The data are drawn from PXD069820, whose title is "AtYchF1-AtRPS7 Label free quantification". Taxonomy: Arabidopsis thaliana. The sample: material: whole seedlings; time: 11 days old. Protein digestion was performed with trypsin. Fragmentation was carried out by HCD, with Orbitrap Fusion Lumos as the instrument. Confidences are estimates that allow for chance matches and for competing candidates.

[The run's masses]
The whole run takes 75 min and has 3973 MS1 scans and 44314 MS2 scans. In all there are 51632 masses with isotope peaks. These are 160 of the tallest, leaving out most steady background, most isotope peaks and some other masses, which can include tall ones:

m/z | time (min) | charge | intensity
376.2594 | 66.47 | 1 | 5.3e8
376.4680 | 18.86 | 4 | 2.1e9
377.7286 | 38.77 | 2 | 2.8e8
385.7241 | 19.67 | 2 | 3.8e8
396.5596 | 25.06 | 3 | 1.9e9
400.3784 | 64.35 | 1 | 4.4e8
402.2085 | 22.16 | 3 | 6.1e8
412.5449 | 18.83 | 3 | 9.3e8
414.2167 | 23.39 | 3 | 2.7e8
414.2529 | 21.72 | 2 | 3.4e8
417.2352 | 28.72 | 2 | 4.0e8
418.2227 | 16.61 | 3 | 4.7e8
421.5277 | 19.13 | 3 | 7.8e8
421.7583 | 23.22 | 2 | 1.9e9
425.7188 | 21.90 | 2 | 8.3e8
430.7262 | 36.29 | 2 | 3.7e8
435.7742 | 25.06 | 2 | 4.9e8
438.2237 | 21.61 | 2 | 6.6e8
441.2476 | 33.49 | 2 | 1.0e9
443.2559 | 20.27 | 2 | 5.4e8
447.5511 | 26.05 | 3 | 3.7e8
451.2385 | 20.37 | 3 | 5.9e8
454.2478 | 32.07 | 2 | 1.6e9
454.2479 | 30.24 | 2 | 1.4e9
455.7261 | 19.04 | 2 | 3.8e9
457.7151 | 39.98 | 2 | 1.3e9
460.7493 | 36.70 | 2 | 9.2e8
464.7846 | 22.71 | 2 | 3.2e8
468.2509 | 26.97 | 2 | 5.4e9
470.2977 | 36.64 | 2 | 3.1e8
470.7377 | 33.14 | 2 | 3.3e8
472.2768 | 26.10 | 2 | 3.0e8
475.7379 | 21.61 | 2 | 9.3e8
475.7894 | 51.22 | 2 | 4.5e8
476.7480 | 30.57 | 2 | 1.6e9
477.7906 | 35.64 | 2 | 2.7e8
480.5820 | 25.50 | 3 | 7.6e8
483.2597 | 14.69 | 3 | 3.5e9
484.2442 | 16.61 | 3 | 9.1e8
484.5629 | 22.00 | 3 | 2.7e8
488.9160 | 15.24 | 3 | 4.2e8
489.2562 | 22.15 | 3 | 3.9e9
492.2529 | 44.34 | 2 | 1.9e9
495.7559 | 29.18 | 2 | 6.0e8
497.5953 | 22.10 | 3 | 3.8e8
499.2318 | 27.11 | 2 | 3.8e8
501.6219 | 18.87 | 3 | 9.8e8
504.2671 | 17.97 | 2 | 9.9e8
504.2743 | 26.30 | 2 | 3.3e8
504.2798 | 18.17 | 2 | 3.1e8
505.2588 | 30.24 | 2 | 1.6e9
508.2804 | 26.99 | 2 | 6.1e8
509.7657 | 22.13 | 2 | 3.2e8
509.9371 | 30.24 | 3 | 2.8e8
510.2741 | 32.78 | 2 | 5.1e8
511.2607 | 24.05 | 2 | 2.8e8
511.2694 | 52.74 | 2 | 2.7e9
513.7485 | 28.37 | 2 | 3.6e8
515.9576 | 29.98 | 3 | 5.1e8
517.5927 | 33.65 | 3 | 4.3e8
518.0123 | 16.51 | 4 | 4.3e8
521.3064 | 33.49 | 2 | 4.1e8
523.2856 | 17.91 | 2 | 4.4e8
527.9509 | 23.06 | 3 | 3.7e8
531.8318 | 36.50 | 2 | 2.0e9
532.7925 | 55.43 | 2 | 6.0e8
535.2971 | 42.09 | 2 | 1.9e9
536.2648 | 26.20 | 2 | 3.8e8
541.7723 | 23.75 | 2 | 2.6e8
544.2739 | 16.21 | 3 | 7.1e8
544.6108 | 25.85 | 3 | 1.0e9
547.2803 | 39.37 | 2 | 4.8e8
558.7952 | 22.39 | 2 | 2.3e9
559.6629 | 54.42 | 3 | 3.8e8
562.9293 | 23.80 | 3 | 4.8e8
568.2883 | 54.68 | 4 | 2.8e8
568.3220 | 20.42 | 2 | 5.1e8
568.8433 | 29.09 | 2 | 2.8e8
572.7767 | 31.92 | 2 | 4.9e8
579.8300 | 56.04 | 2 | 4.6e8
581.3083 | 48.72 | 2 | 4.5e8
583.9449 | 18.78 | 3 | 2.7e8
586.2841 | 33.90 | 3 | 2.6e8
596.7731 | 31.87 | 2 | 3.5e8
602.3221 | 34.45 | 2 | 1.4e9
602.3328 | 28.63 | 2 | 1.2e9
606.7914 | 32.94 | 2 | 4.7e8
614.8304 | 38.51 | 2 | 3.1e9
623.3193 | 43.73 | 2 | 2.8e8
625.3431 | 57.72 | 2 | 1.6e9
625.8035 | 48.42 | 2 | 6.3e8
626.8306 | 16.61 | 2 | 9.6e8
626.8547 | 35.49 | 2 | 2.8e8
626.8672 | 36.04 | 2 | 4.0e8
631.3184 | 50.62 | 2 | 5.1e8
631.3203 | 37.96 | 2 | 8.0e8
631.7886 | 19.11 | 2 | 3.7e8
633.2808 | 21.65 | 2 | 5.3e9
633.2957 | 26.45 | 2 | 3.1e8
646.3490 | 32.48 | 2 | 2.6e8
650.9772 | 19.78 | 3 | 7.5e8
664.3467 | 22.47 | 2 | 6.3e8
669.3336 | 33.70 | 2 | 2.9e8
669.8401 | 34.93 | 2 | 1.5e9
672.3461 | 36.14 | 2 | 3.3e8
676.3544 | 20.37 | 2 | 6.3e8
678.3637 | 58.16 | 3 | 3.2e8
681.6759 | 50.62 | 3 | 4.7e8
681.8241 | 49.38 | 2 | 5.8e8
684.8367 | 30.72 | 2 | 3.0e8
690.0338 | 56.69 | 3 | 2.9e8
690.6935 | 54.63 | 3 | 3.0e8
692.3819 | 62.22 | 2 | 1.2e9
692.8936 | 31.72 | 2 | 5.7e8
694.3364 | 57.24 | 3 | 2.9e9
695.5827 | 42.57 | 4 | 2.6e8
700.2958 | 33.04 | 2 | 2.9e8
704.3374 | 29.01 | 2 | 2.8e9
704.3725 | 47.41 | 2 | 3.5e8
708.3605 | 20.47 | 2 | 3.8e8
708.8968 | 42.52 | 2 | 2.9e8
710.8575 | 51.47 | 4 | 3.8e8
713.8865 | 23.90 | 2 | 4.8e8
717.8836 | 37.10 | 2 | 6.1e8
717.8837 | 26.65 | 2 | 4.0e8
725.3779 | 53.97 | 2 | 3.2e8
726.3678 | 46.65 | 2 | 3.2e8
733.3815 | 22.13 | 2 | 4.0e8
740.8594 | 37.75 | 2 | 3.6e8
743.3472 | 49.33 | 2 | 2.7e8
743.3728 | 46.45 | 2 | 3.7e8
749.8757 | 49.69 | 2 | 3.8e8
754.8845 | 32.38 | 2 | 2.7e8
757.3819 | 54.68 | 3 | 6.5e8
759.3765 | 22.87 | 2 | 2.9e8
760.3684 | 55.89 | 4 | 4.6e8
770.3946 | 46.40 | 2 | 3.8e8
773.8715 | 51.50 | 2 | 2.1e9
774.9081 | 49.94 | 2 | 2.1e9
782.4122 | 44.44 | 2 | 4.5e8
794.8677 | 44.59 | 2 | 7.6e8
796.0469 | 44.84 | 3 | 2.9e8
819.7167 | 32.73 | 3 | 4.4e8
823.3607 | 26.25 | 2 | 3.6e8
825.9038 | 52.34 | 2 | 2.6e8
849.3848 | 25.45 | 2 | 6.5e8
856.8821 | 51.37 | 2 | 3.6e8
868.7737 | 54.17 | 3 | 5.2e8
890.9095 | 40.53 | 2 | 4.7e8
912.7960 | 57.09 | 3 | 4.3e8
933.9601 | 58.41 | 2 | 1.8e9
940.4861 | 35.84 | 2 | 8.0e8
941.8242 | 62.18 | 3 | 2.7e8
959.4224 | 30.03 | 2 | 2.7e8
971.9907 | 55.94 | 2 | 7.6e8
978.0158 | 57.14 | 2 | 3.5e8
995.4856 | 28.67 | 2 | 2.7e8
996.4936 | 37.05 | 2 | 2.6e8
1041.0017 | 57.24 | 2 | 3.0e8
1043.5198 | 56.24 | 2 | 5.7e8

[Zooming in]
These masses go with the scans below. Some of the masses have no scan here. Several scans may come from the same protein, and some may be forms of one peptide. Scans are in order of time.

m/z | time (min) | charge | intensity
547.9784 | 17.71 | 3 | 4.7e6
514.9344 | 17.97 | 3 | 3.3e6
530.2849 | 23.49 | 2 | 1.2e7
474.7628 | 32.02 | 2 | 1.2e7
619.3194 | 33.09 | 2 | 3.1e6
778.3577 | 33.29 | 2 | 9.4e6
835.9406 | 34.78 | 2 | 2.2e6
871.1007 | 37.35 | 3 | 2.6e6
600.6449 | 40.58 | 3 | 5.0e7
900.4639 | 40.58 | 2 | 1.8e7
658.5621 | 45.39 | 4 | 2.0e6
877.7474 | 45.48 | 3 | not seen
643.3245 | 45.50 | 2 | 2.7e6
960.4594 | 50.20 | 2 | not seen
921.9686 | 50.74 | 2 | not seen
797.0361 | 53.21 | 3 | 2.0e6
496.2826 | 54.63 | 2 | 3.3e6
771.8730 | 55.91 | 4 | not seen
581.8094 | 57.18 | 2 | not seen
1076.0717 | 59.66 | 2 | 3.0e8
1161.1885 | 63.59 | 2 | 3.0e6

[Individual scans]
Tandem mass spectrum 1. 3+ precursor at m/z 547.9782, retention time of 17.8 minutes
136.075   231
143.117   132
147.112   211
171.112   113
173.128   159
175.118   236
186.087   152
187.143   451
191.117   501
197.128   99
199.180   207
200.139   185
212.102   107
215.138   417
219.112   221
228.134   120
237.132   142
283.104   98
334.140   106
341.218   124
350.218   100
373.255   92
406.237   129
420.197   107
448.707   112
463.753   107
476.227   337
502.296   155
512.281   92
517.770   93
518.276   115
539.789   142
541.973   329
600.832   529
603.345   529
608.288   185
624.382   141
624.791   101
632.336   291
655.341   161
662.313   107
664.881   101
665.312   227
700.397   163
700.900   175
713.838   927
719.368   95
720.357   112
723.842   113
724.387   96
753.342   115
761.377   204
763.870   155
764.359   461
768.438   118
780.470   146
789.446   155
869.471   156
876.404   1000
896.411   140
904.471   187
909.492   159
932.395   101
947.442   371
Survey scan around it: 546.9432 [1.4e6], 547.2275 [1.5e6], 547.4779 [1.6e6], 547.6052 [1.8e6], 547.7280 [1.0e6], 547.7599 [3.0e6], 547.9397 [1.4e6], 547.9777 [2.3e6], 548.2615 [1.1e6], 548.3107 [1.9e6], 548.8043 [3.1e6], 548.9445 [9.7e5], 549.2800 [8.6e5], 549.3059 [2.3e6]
Interpretation: EIAKPAKDSVTEVVR
Conf.: 99%
Interpreted peaks: 175.118: y(1); 215.138: a(2); 373.255: y(3); 502.296: y(4); 541.973: prec-H2O+++; 600.832: y(11)++; 603.345: y(5); 664.881: y(12)++; 700.397: y(13)++; 700.900: y(13)++ 13C; 789.446: y(7); 904.471: y(8)
Probable second peptide in the scan: FADESEQIR, 2+, precursor 547.76. Ions: 219.112: b(2); 334.140: b(3); 632.336: y(5); 761.377: y(6); 876.404: y(7); 947.442: y(8)

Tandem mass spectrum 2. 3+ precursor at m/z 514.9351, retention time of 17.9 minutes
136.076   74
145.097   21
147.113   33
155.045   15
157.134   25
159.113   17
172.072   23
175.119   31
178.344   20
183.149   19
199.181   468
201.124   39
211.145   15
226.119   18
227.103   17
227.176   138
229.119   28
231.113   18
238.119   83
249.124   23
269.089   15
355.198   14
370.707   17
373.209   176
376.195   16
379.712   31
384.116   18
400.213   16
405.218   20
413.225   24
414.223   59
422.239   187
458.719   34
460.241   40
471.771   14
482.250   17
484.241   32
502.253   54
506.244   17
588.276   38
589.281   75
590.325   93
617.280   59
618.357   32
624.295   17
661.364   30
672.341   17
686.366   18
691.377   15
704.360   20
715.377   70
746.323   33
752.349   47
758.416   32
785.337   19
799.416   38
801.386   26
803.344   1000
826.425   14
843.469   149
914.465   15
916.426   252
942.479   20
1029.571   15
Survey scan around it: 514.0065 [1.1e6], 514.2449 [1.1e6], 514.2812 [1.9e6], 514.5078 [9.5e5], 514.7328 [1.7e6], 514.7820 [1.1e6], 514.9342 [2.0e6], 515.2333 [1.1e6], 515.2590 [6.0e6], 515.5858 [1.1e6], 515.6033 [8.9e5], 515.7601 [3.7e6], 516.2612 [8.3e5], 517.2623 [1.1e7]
Interpretation: GNGGDISVPQTDVKR
Conf.: 90%
Interpreted peaks: 155.045: b(2)-NH3; 172.072: b(2); 175.119: y(1); 269.089: b(4)-NH3; 384.116: b(5)-NH3; 422.239: y(7)++; 471.771: y(8)++; 618.357: y(5); 686.366: y(13)++; 843.469: y(7); 1029.571: y(9)
Probable second peptide in the scan: LLGEDEPEK, 2+, precursor 515.26. Ions: 147.113: y(1); 227.176: b(2); 373.209: y(3); 502.253: y(4); 617.280: y(5); 746.323: y(6); 803.344: y(7); 916.426: y(8)

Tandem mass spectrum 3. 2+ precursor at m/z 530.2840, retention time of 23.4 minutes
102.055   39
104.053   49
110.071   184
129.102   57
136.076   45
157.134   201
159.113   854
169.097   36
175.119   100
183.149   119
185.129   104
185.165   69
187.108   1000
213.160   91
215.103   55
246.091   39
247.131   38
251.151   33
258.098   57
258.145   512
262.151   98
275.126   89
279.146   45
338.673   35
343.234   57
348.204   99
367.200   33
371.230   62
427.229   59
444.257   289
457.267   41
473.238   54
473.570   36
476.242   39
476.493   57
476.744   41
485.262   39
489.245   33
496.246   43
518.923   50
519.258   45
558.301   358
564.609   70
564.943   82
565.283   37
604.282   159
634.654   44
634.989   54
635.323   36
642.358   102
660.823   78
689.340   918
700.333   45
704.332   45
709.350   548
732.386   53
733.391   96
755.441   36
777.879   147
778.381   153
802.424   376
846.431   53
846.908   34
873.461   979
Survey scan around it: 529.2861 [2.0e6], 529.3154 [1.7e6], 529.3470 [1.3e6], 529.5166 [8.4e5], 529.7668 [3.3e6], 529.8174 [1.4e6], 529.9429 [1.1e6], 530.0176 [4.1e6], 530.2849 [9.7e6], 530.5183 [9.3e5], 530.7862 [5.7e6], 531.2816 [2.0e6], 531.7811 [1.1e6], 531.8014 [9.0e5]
Interpretation: SVAIMNPATR
Conf.: 99%
Interpreted peaks: 104.053: immonium M; 157.134: internal-AI-CO; 159.113: a(2); 169.097: b(2)-H2O; 175.119: y(1); 185.129: internal-AI; 187.108: b(2); 246.091: internal-MN; 258.145: b(3); 343.234: a(4); 371.230: b(4); 427.229: y(4)-NH3; 444.257: y(4); 558.301: y(5); 689.340: y(6); 802.424: y(7); 873.461: y(8)

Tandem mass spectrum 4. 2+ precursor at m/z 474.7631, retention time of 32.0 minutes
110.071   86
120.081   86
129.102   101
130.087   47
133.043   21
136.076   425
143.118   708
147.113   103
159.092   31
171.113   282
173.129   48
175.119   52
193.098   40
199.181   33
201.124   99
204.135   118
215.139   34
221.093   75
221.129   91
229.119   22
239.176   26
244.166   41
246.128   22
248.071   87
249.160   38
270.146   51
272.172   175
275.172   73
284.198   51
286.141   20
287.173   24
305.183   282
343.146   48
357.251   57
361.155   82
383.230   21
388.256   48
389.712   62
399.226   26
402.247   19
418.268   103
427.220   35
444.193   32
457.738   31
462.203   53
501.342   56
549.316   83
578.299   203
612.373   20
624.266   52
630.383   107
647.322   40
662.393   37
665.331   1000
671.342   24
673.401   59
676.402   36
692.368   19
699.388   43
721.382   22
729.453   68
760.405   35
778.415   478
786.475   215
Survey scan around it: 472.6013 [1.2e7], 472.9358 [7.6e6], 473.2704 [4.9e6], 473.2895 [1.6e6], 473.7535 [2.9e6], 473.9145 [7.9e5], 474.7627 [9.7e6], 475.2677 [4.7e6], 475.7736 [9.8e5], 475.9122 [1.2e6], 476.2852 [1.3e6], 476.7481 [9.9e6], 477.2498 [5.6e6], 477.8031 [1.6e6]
Interpretation: GLISC[+57.0215]ITGK
Conf.: 99%
Interpreted peaks: 129.102: y(1)-H2O; 130.087: y(1)-NH3; 133.043: immonium C(cam); 143.118: a(2); 147.113: y(1); 171.113: b(2); 201.124: y(4)-NH3++; 204.135: y(2); 215.139: internal-IT; 248.071: internal-SC[+57.0215]; 284.198: b(3); 287.173: y(3)-H2O; 305.183: y(3); 343.146: internal-ISC[+57.0215]-H2O; 361.155: internal-ISC[+57.0215]; 389.712: y(7)++; 418.268: y(4); 462.203: internal-SC[+57.0215]IT; 578.299: y(5); 647.322: y(6)-H2O; 665.331: y(6); 760.405: y(7)-H2O; 778.415: y(7)

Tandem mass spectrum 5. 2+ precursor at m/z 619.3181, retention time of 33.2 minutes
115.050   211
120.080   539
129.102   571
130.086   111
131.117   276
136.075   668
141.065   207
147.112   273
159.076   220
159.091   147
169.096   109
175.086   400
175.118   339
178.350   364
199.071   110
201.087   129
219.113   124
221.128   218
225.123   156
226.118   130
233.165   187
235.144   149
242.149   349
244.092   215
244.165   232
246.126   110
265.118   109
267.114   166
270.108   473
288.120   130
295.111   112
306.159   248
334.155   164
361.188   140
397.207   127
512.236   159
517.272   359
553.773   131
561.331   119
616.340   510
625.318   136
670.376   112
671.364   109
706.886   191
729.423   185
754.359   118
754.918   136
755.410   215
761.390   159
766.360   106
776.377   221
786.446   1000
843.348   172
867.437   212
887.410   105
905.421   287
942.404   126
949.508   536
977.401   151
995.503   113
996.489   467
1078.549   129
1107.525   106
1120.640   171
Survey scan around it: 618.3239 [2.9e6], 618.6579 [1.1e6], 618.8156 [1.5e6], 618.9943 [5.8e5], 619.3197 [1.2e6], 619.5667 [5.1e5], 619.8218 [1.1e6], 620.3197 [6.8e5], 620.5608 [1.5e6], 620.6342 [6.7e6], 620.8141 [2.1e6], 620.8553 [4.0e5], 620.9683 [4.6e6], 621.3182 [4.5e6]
Interpretation: LQELEIDYSK
Conf.: 99%
Interpreted peaks: 129.102: y(1)-H2O; 130.086: y(1)-NH3; 136.075: immonium Y; 147.112: y(1); 225.123: b(2)-NH3; 242.149: b(2); 397.207: y(3); 512.236: y(4); 553.773: y(9)-H2O++; 625.318: y(5); 754.359: y(6); 867.437: y(7); 996.489: y(8); 1107.525: y(9)-NH3
Probable second peptide in the scan: ASEYGLVNIDR, 2+, precursor 618.81. Ions: 159.076: b(2); 175.118: y(1); 288.120: b(3); 517.272: y(4); 616.340: y(5); 729.423: y(6); 786.446: y(7); 949.508: y(8); 1078.549: y(9)

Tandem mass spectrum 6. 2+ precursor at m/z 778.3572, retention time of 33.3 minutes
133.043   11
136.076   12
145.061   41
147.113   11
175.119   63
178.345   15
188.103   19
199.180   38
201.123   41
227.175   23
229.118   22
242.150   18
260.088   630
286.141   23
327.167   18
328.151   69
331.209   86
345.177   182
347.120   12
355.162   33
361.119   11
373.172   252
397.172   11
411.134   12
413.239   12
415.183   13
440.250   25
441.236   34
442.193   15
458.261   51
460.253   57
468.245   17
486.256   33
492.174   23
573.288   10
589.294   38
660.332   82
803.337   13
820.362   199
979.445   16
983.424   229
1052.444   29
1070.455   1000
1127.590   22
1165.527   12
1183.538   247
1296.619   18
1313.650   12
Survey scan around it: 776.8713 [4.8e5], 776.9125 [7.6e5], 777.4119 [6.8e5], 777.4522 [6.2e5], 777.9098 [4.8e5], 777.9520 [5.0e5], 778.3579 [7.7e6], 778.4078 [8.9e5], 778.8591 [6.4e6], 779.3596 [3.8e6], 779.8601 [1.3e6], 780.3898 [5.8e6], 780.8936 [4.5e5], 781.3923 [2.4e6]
Interpretation: SGDLISYC[+57.0215]AEEGVR
Conf.: 99%
Interpreted peaks: 133.043: immonium C(cam); 136.076: immonium Y; 145.061: b(2); 175.119: y(1); 199.180: internal-LI-CO; 201.123: internal-IS; 227.175: internal-LI; 229.118: internal-DL; 260.088: b(3); 286.141: internal-GDL; 331.209: y(3); 345.177: a(4); 355.162: b(4)-H2O; 361.119: internal-C[+57.0215]AE; 373.172: b(4); 411.134: internal-SYC[+57.0215]; 415.183: internal-EEGV; 458.261: a(5); 460.253: y(4); 468.245: b(5)-H2O; 486.256: b(5); 573.288: b(6); 589.294: y(5); 660.332: y(6); 803.337: y(7)-NH3; 820.362: y(7); 983.424: y(8); 1052.444: y(9)-H2O; 1070.455: y(9); 1165.527: y(10)-H2O; 1183.538: y(10); 1296.619: y(11)

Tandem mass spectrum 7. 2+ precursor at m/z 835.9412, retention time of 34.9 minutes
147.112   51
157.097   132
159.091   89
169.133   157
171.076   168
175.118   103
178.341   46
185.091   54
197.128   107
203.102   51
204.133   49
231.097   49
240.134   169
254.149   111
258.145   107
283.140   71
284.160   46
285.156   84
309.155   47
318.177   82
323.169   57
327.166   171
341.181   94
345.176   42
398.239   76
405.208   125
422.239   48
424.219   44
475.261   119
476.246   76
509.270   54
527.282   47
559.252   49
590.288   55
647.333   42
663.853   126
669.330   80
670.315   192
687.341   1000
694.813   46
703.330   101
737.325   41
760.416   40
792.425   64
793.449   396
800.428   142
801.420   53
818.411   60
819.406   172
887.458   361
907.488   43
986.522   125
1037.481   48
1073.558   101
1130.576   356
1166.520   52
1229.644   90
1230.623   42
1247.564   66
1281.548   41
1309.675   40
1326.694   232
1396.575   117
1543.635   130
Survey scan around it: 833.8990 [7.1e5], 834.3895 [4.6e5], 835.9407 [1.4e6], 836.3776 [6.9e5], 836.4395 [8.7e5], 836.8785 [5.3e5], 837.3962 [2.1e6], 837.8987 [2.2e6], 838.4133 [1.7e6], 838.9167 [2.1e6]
Interpretation: GVTSPVGSVSLPNASNGK
Conf.: 99%
Interpreted peaks: 147.112: y(1); 157.097: b(2); 169.133: internal-PV-CO; 185.091: internal-SP; 197.128: internal-PV; 204.133: y(2); 240.134: b(3)-H2O; 254.149: internal-PVG; 258.145: b(3); 283.140: internal-PNA; 284.160: internal-SPV; 318.177: y(3); 327.166: b(4)-H2O; 341.181: internal-SPVG; 345.176: b(4); 405.208: y(4); 424.219: b(5)-H2O; 476.246: y(5); 527.282: internal-PVGSVS; 590.288: y(6); 663.853: y(14)++; 669.330: y(7)-H2O; 670.315: y(7)-NH3; 687.341: y(7); 800.428: y(8); 887.458: y(9); 986.522: y(10); 1073.558: y(11); 1130.576: y(12); 1229.644: y(13); 1309.675: y(14)-NH3; 1326.694: y(14)
Probable second peptide in the scan: KFDDEIRNDNWGY, 2+, precursor 836.38. Ions: 1037.481: y(8); 1166.520: y(9); 1247.564: b(10); 1281.548: y(10); 1396.575: y(11); 1543.635: y(12)

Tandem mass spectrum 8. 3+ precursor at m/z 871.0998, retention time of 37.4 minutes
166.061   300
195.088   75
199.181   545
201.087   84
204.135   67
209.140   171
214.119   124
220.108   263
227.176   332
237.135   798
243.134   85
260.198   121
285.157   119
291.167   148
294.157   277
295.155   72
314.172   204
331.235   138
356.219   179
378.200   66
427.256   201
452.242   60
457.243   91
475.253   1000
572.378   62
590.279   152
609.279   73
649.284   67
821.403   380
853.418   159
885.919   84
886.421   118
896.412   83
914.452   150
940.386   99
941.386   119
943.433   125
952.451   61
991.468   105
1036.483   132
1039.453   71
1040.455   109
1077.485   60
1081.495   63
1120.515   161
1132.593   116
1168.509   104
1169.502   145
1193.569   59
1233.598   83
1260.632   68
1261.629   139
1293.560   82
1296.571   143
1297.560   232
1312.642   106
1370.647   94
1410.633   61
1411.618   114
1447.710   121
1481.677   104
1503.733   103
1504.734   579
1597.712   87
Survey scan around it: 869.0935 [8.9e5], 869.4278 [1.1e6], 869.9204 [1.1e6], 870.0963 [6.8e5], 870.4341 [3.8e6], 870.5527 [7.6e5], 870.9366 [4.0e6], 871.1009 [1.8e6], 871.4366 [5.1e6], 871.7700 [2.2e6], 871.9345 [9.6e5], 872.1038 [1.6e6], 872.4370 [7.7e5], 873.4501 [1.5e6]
Interpretation: IIEALSVDGASGQHIESSNIDPSSGK
Conf.: 99%
Interpreted peaks: 199.181: a(2); 204.135: y(2); 227.176: b(2); 291.167: y(3); 314.172: internal-IEA; 356.219: b(3); 378.200: y(4); 427.256: b(4); 457.243: y(5)-H2O; 475.253: y(5); 590.279: y(6); 885.919: y(18)++; 886.421: y(9)-H2O; 943.433: y(19)++; 991.468: y(10); 1036.483: y(21)++; 1120.515: y(11); 1233.598: y(12); 1370.647: y(13); 1481.677: y(14)-NH3
Probable second peptide in the scan: VHGWETDDVEQIAIK, 2+, precursor 870.43. Ions: 237.135: b(2); 260.198: y(2); 294.157: b(3); 331.235: y(3); 572.378: y(5); 609.279: b(5); 940.386: b(8); 1039.453: b(9); 1260.632: y(11); 1503.733: y(13)

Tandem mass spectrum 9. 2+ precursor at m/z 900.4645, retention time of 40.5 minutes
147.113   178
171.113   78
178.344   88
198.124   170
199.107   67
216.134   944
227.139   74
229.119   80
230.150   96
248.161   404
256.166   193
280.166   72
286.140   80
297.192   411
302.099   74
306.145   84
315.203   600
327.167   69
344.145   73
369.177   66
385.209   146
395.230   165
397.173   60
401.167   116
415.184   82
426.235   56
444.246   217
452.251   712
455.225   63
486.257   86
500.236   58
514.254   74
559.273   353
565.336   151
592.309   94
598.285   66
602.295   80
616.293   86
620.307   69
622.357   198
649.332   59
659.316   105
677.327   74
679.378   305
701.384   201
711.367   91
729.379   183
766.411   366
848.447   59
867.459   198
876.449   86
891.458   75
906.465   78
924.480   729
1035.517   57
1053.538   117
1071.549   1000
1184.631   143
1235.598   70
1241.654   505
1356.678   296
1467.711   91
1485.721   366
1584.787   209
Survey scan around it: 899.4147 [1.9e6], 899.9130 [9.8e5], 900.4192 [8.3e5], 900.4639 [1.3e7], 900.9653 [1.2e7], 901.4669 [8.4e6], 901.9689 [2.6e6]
Interpretation: SKVEDGIFGTSGGIGFTK
Conf.: 99%
Interpreted peaks: 147.113: y(1); 171.113: internal-GI; 198.124: b(2)-H2O; 199.107: b(2)-NH3; 216.134: b(2); 229.119: internal-VE; 230.150: y(2)-H2O; 248.161: y(2); 286.140: internal-DGI; 297.192: b(3)-H2O; 302.099: internal-EDG; 306.145: internal-FGT; 315.203: b(3); 344.145: internal-VED; 395.230: y(3); 401.167: internal-VEDG; 415.184: internal-EDGI; 426.235: b(4)-H2O; 444.246: b(4); 452.251: y(4); 559.273: b(5); 565.336: y(5); 598.285: b(6)-H2O; 616.293: b(6); 622.357: y(6); 679.378: y(7); 701.384: a(7); 711.367: b(7)-H2O; 729.379: b(7); 766.411: y(8); 848.447: a(8); 867.459: y(9); 876.449: b(8); 891.458: prec-H2O++; 906.465: y(10)-H2O; 924.480: y(10); 1053.538: y(11)-H2O; 1071.549: y(11); 1184.631: y(12); 1235.598: b(13); 1241.654: y(13); 1356.678: y(14); 1467.711: y(15)-H2O; 1485.721: y(15); 1584.787: y(16)

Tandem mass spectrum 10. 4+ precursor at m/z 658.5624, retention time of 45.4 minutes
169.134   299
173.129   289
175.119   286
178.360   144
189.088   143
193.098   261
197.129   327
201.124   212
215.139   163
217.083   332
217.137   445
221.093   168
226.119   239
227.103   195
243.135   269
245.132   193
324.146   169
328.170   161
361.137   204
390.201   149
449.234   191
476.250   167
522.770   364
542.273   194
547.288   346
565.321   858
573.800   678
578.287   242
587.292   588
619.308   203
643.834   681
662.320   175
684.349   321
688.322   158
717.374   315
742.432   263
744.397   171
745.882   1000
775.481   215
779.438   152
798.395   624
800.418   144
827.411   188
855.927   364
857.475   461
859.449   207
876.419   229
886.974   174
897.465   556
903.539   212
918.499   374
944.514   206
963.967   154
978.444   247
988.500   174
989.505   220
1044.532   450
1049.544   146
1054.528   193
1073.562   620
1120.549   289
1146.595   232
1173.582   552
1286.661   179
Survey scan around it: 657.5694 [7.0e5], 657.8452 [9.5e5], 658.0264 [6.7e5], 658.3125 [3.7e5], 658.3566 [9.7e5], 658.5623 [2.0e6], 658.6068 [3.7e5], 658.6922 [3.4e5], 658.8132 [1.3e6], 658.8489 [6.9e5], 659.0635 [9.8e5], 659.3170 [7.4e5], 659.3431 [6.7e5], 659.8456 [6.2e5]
Interpretation: NKQNGYSEGYGFIEFVNHATAER
Conf.: 99%
Interpreted peaks: 175.119: y(1); 189.088: internal-SE-CO; 193.098: internal-GY-CO; 215.139: internal-IE-CO; 217.083: internal-SE; 221.093: internal-GY; 226.119: b(2)-NH3; 243.135: internal-IE; 449.234: y(8)++; 476.250: y(4); 522.770: y(9)++; 542.273: b(5); 547.288: y(5); 578.287: y(10)-H2O++; 587.292: y(10)++; 643.834: y(11)++; 684.349: y(6); 717.374: y(12)++; 745.882: y(13)++; 798.395: y(7); 827.411: y(14)++; 855.927: y(15)++; 897.465: y(8); 963.967: y(17)++; 978.444: b(9); 1044.532: y(9); 1173.582: y(10); 1286.661: y(11)

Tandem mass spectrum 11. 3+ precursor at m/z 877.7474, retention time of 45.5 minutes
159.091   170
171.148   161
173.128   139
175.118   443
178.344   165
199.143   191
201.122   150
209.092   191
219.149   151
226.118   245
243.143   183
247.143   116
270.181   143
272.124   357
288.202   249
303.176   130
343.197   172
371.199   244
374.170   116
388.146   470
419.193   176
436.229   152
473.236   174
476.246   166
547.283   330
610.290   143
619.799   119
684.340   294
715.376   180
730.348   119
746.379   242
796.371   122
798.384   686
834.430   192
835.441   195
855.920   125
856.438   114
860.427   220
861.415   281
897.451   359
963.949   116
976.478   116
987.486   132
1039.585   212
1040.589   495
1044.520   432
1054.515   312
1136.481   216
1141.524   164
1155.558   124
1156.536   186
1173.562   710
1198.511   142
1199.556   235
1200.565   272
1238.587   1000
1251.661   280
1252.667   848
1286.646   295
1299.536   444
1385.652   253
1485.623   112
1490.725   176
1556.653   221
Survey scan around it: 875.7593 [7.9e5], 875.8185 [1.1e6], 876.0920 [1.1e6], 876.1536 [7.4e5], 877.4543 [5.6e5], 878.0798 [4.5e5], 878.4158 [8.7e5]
Same neutral mass as scan 10, in a different charge state and at about the same time. Shared peaks include scan 10's y(6), y(7), y(8), y(9), y(10), y(11), y(15)++ and y(17)++.
Interpretation: NKQNGYSEGYGFIEFVNHATAER
Conf.: 99%
Interpreted peaks: 175.118: y(1); 226.118: b(2)-NH3; 243.143: b(2); 371.199: b(3); 476.246: y(4); 547.283: y(5); 684.340: y(6); 798.384: y(7); 855.920: y(15)++; 897.451: y(8); 963.949: y(17)++; 1044.520: y(9); 1155.558: y(10)-H2O; 1156.536: y(10)-NH3; 1173.562: y(10); 1198.511: b(11); 1286.646: y(11); 1490.725: y(13)

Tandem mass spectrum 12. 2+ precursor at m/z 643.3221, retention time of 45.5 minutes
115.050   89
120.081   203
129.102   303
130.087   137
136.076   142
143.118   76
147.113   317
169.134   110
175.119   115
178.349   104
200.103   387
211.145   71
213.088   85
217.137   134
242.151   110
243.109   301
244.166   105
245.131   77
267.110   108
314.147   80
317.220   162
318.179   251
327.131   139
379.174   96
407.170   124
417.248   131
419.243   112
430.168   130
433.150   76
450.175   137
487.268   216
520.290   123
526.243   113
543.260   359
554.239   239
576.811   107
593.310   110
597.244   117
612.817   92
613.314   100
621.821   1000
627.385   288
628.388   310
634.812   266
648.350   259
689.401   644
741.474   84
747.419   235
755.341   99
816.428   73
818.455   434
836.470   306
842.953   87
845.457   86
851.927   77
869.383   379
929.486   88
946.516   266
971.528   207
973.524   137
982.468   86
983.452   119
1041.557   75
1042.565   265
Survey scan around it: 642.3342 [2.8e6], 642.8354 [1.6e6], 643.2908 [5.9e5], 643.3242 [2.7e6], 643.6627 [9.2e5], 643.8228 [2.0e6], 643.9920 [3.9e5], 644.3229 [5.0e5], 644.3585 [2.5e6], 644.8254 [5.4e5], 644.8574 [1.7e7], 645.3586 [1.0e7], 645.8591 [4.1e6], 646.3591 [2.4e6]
Interpretation: [+43.0058]-GPDHFPFQGLK
Conf.: 85%
Interpreted peaks: 120.081: immonium F; 129.102: y(1)-H2O; 130.087: y(1)-NH3; 147.113: y(1); 317.220: y(3); 450.175: b(4); 487.268: y(8)++; 593.310: y(10)++; 597.244: b(5); 634.812: prec-NH3++; 689.401: y(6); 836.470: y(7); 973.524: y(8)

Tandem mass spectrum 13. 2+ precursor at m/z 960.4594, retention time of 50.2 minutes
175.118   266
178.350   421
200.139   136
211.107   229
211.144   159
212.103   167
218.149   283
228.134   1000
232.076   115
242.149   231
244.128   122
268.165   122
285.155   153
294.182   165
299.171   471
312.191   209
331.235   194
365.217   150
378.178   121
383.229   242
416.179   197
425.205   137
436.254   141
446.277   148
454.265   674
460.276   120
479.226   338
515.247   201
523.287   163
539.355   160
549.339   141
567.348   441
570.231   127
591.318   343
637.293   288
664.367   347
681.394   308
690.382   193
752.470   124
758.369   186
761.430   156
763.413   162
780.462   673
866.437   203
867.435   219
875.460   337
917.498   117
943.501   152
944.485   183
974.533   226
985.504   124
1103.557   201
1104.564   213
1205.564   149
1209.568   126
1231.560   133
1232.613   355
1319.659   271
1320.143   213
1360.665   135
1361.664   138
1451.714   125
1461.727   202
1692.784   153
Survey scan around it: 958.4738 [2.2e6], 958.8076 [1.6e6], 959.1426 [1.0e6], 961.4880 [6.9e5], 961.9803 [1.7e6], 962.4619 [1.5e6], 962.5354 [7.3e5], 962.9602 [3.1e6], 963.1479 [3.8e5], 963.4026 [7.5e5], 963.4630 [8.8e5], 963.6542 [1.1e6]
Interpretation: VQAC[+57.0215]TQEEVNAVMELAK
Conf.: 90%
Interpreted peaks: 200.139: a(2); 211.107: b(2)-NH3; 218.149: y(2); 228.134: b(2); 285.155: internal-VNA; 299.171: b(3); 331.235: y(3); 460.276: y(4); 591.318: y(5); 690.382: y(6); 761.430: y(7); 875.460: y(8); 974.533: y(9); 1103.557: y(10); 1104.564: y(10) 13C; 1232.613: y(11); 1360.665: y(12); 1361.664: y(12) 13C; 1461.727: y(13); 1692.784: y(15)

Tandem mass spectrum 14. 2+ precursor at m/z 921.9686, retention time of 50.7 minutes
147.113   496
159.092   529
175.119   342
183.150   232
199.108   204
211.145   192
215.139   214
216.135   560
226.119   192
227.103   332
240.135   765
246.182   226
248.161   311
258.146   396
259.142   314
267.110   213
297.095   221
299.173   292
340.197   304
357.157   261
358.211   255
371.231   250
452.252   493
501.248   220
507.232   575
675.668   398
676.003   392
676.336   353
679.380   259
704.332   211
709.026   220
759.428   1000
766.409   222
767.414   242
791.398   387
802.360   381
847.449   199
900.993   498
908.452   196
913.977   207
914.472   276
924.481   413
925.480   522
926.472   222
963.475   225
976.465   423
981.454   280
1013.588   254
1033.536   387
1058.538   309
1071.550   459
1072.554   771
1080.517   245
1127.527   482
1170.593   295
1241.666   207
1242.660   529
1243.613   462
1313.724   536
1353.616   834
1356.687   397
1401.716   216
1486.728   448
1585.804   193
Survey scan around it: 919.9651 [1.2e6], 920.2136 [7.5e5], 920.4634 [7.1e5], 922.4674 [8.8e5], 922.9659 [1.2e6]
Relative to scan 9, this peptide measures about 43.01 Da heavier. The peaks in common include that scan's y(2), y(4), y(7), y(8), y(10), y(11), y(13) and y(14). Moved by the same mass: that scan's b(2) to 259.142, b(3) to 358.211.
Interpretation: SK[+43.0058]VEDGIFGTSGGIGFTK
Conf.: 80%
Also possible: [+43.0058]-SKVEDGIFGTSGGIGFTK (5%)
The doubt is over which residue is modified.
Interpreted peaks (best match): 147.113: y(1); 248.161: y(2); 259.142: b(2); 340.197: b(3)-H2O; 358.211: b(3); 452.252: y(4); 679.380: y(7); 766.409: y(8); 924.481: y(10); 976.465: b(9); 1071.550: y(11); 1241.666: y(13); 1356.687: y(14)

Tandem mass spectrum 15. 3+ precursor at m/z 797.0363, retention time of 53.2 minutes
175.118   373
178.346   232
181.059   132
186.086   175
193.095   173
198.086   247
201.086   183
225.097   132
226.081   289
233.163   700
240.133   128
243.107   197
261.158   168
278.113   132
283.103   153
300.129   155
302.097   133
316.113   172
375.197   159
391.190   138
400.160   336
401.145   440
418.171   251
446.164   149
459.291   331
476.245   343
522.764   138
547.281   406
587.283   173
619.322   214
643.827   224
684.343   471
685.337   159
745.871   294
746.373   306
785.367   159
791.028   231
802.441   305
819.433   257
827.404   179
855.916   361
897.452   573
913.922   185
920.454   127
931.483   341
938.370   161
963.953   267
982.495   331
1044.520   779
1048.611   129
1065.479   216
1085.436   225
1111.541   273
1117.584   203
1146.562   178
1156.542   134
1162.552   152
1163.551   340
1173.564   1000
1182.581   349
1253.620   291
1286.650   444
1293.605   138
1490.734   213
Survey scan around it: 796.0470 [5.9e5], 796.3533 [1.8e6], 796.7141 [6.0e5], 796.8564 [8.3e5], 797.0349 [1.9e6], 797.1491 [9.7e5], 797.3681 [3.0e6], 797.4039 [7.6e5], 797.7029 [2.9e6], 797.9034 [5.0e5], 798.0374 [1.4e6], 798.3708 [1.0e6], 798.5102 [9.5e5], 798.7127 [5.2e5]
Relative to scan 11, this peptide measures about 242.13 Da lighter. Recurring here: scan 11's y(6), y(8), y(9), y(10), y(11), y(13), y(15)++ and y(17)++.
Interpretation: QNGYSEGYGFIEFVNHATAER
Conf.: 99%
Interpreted peaks: 175.118: y(1); 201.086: internal-AE; 225.097: b(2)-H2O; 226.081: b(2)-NH3; 233.163: internal-FI-CO; 243.107: b(2); 261.158: internal-FI; 278.113: internal-GYG; 283.103: b(3)-NH3; 300.129: b(3); 375.197: y(3); 446.164: b(4)-NH3; 476.245: y(4); 522.764: y(9)++; 547.281: y(5); 587.283: y(10)++; 643.827: y(11)++; 684.343: y(6); 745.871: y(13)++; 746.373: y(13)++ 13C; 791.028: prec-H2O+++; 827.404: y(14)++; 855.916: y(15)++; 897.452: y(8); 938.370: b(9)-H2O; 963.953: y(17)++; 1044.520: y(9); 1065.479: y(19)-NH3++; 1085.436: b(10)-H2O; 1156.542: y(10)-NH3; 1173.564: y(10); 1286.650: y(11); 1490.734: y(13)

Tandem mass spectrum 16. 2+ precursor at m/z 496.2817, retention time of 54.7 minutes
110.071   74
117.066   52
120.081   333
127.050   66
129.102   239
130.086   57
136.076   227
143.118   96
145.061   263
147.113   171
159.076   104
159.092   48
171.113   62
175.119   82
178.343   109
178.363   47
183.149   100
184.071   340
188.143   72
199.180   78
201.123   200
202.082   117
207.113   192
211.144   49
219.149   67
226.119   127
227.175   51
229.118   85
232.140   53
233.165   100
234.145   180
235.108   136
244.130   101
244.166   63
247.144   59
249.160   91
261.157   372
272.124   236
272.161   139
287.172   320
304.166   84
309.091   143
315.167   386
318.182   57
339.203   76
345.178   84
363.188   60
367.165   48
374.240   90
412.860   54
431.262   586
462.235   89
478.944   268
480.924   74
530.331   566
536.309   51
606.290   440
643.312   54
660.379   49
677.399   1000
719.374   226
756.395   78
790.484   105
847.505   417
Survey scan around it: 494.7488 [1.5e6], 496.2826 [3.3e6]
Interpretation: unidentified

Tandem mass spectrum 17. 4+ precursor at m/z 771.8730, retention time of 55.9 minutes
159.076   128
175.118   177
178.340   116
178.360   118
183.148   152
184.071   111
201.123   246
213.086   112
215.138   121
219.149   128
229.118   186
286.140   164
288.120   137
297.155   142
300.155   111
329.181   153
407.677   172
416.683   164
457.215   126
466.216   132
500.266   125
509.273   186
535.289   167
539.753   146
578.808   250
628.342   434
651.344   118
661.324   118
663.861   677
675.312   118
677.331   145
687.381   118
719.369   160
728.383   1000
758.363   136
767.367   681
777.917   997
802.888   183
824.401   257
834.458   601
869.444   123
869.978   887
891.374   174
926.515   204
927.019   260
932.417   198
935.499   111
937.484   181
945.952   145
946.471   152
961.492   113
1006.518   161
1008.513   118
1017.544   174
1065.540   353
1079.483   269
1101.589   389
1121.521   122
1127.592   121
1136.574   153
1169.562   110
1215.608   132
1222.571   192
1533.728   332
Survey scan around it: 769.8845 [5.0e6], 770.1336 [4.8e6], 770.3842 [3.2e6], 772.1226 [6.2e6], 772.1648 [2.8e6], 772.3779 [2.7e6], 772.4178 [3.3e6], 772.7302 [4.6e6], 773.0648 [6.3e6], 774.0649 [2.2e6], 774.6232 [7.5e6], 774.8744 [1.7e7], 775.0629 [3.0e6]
Interpretation: QAEGPEHTVFVGDLAPDVTDHMLTETFK
Conf.: 90%
Interpreted peaks: 286.140: internal-GDL; 300.155: internal-DLA; 416.683: b(8)-H2O++; 466.216: b(9)-H2O++; 539.753: b(10)-H2O++; 661.324: y(11)++; 675.312: b(13)-H2O++; 758.363: y(13)-H2O++; 767.367: y(13)++; 802.888: y(14)++; 869.444: y(7); 932.417: b(9)-NH3; 1006.518: y(8); 1079.483: b(10)-NH3; 1121.521: y(9); 1222.571: y(10); 1533.728: y(13)

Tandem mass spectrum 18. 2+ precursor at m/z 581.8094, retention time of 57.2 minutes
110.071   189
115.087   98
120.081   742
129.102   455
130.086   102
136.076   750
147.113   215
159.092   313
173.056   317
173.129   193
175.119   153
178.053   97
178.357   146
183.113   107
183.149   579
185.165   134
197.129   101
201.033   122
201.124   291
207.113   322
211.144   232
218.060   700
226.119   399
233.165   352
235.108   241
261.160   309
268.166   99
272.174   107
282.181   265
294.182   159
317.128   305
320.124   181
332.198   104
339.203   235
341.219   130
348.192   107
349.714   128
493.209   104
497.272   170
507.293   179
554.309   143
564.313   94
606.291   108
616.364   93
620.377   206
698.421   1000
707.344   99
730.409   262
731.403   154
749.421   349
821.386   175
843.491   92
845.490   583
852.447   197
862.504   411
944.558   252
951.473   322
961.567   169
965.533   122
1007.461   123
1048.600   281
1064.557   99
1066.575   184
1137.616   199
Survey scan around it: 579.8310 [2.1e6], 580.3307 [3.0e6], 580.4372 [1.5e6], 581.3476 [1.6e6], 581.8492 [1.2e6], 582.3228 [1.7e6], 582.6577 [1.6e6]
Interpretation: GDFINDLIQK
Conf.: 90%
Interpreted peaks: 120.081: immonium F; 129.102: y(1)-H2O; 130.086: y(1)-NH3; 147.113: y(1); 173.056: b(2); 320.124: b(3); 616.364: y(5); 730.409: y(6); 843.491: y(7)
Probable second peptide in the scan: ISVLELGGVFK, 2+, precursor 581.35. Ions: 201.124: b(2); 294.182: y(2); 507.293: y(5); 620.377: y(6); 749.421: y(7); 862.504: y(8); 961.567: y(9); 1048.600: y(10)

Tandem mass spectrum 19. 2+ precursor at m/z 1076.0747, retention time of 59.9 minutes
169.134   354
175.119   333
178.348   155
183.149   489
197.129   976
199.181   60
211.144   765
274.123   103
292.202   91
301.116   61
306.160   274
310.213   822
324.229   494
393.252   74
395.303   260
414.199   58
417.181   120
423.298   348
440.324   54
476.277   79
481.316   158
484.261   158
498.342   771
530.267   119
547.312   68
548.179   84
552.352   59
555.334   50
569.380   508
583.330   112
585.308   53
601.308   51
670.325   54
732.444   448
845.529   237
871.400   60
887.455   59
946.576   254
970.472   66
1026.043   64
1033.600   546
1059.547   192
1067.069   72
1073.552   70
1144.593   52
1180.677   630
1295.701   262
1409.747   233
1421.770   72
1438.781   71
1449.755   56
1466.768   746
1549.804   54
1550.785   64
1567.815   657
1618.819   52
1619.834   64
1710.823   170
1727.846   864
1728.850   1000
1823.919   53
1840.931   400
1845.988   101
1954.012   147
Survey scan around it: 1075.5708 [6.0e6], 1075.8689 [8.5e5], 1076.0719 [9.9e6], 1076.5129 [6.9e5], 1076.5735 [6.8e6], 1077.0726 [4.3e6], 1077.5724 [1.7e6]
Interpretation: VPIIC[+57.0215]TGNDFSTLYAPLIR with an M+1 precursor
Conf.: 90%
Interpreted peaks: 169.134: a(2); 175.119: y(1); 183.149: internal-PI-CO; 197.129: b(2); 211.144: internal-PI; 274.123: internal-IC[+57.0215]; 292.202: b(3)-H2O; 310.213: b(3); 324.229: internal-PII; 395.303: a(4); 423.298: b(4); 481.316: y(4)-NH3; 484.261: internal-PIIC[+57.0215]; 498.342: y(4); 552.352: y(5)-NH3; 555.334: a(5); 569.380: y(5); 583.330: b(5); 585.308: internal-PIIC[+57.0215]T; 732.444: y(6); 845.529: y(7); 946.576: y(8); 970.472: b(9); 1026.043: y(18)++; 1033.600: y(9); 1067.069: prec-NH3++; 1180.677: y(10); 1295.701: y(11); 1409.747: y(12); 1449.755: y(13)-NH3; 1466.768: y(13); 1549.804: y(14)-H2O; 1550.785: y(14)-NH3; 1567.815: y(14); 1710.823: y(15)-NH3; 1727.846: y(15); 1728.850: y(15) 13C; 1823.919: y(16)-NH3; 1840.931: y(16); 1954.012: y(17)

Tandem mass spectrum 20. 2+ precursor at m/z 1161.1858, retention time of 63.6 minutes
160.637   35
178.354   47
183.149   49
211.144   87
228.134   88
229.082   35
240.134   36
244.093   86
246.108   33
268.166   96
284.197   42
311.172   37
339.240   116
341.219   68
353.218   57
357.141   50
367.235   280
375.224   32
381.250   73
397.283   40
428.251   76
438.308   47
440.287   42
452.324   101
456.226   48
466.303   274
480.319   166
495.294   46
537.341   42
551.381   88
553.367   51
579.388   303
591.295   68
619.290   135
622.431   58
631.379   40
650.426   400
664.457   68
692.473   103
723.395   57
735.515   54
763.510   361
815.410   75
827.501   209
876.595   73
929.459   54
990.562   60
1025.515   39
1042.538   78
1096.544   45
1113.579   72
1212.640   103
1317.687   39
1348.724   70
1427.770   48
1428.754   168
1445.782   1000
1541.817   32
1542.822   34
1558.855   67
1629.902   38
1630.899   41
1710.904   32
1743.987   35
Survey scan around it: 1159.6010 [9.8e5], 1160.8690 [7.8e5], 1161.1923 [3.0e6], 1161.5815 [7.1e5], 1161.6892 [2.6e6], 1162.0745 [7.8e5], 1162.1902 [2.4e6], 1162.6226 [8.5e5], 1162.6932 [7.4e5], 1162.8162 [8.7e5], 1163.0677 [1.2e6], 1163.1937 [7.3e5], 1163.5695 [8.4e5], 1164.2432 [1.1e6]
Interpretation: IPLGVVLAIPPFNYPVNLAVSK
Conf.: 99%
Interpreted peaks: 183.149: a(2); 211.144: b(2); 228.134: internal-NL; 268.166: internal-PLG; 284.197: internal-VLA; 311.172: internal-PVN; 367.235: internal-PLGV; 381.250: b(4); 397.283: internal-VLAI; 452.324: a(5); 456.226: internal-PPFN; 466.303: internal-PLGVV; 480.319: b(5); 495.294: internal-PVNLA; 579.388: b(6); 619.290: internal-PPFNY; 631.379: y(6); 692.473: b(7); 723.395: y(13)++; 735.515: a(8); 763.510: b(8); 827.501: y(8); 876.595: b(9); 990.562: y(9); 1348.724: y(12); 1427.770: y(13)-H2O; 1428.754: y(13)-NH3; 1445.782: y(13); 1558.855: y(14); 1629.902: y(15); 1630.899: y(15) 13C

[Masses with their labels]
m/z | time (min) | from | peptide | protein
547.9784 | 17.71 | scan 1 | EIAKPAKDSVTEVVR | ALDH11A3
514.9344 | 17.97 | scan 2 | GNGGDISVPQTDVKR | UVR8
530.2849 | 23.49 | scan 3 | SVAIMNPATR | ALDH11A3
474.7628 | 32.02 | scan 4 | GLISC[+57.0215]ITGK | ALDH11A3
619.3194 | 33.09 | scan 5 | LQELEIDYSK | hypothetical protein (A0A7G2DVQ6)
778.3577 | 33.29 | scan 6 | SGDLISYC[+57.0215]AEEGVR | ALDH11A3
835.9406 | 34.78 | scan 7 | GVTSPVGSVSLPNASNGK | CLMP1
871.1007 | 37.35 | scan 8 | IIEALSVDGASGQHIESSNIDPSSGK | UVR8
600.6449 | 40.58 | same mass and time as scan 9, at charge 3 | SKVEDGIFGTSGGIGFTK | PSBS
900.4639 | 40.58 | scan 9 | SKVEDGIFGTSGGIGFTK | PSBS
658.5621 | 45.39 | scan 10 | NKQNGYSEGYGFIEFVNHATAER | RBP45C
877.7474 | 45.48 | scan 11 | NKQNGYSEGYGFIEFVNHATAER | RBP45C
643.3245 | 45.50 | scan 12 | [+43.0058]-GPDHFPFQGLK | ALDH11A3
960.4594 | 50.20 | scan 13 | VQAC[+57.0215]TQEEVNAVMELAK | ALDH11A3
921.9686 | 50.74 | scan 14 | SK[+43.0058]VEDGIFGTSGGIGFTK (site uncertain) | PSBS
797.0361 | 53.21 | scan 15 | QNGYSEGYGFIEFVNHATAER | RBP45C
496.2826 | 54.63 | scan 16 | unknown | -
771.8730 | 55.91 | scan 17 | QAEGPEHTVFVGDLAPDVTDHMLTETFK | RBP45C
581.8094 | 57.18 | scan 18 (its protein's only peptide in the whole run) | GDFINDLIQK | hypothetical protein (A0A178W836) (rests on one peptide)
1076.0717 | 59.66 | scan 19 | VPIIC[+57.0215]TGNDFSTLYAPLIR with an M+1 precursor | RCA
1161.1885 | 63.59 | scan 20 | IPLGVVLAIPPFNYPVNLAVSK | ALDH11A3

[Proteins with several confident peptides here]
- Scans 1, 3, 4, 6, 12, 13 and 20: 7 peptides of NADP-dependent glyceraldehyde-3-phosphate dehydrogenase (ALDH11A3, Q1WIQ6). These scans cover residues 32-41, 47-63, 102-130, 157-178, 216-224 and 452-462 of its 496 residues.
- Scans 2 and 8: 2 peptides of Ultraviolet-B receptor UVR8 (UVR8, Q9FN03). These scans cover residues 373-398 and 423-437 of its 440 residues.
- Scans 10, 11, 15 and 17: 3 peptides of Polyadenylate-binding protein RBP45C (RBP45C, Q93W34). These scans cover residues 114-136 and 167-194 of its 415 residues.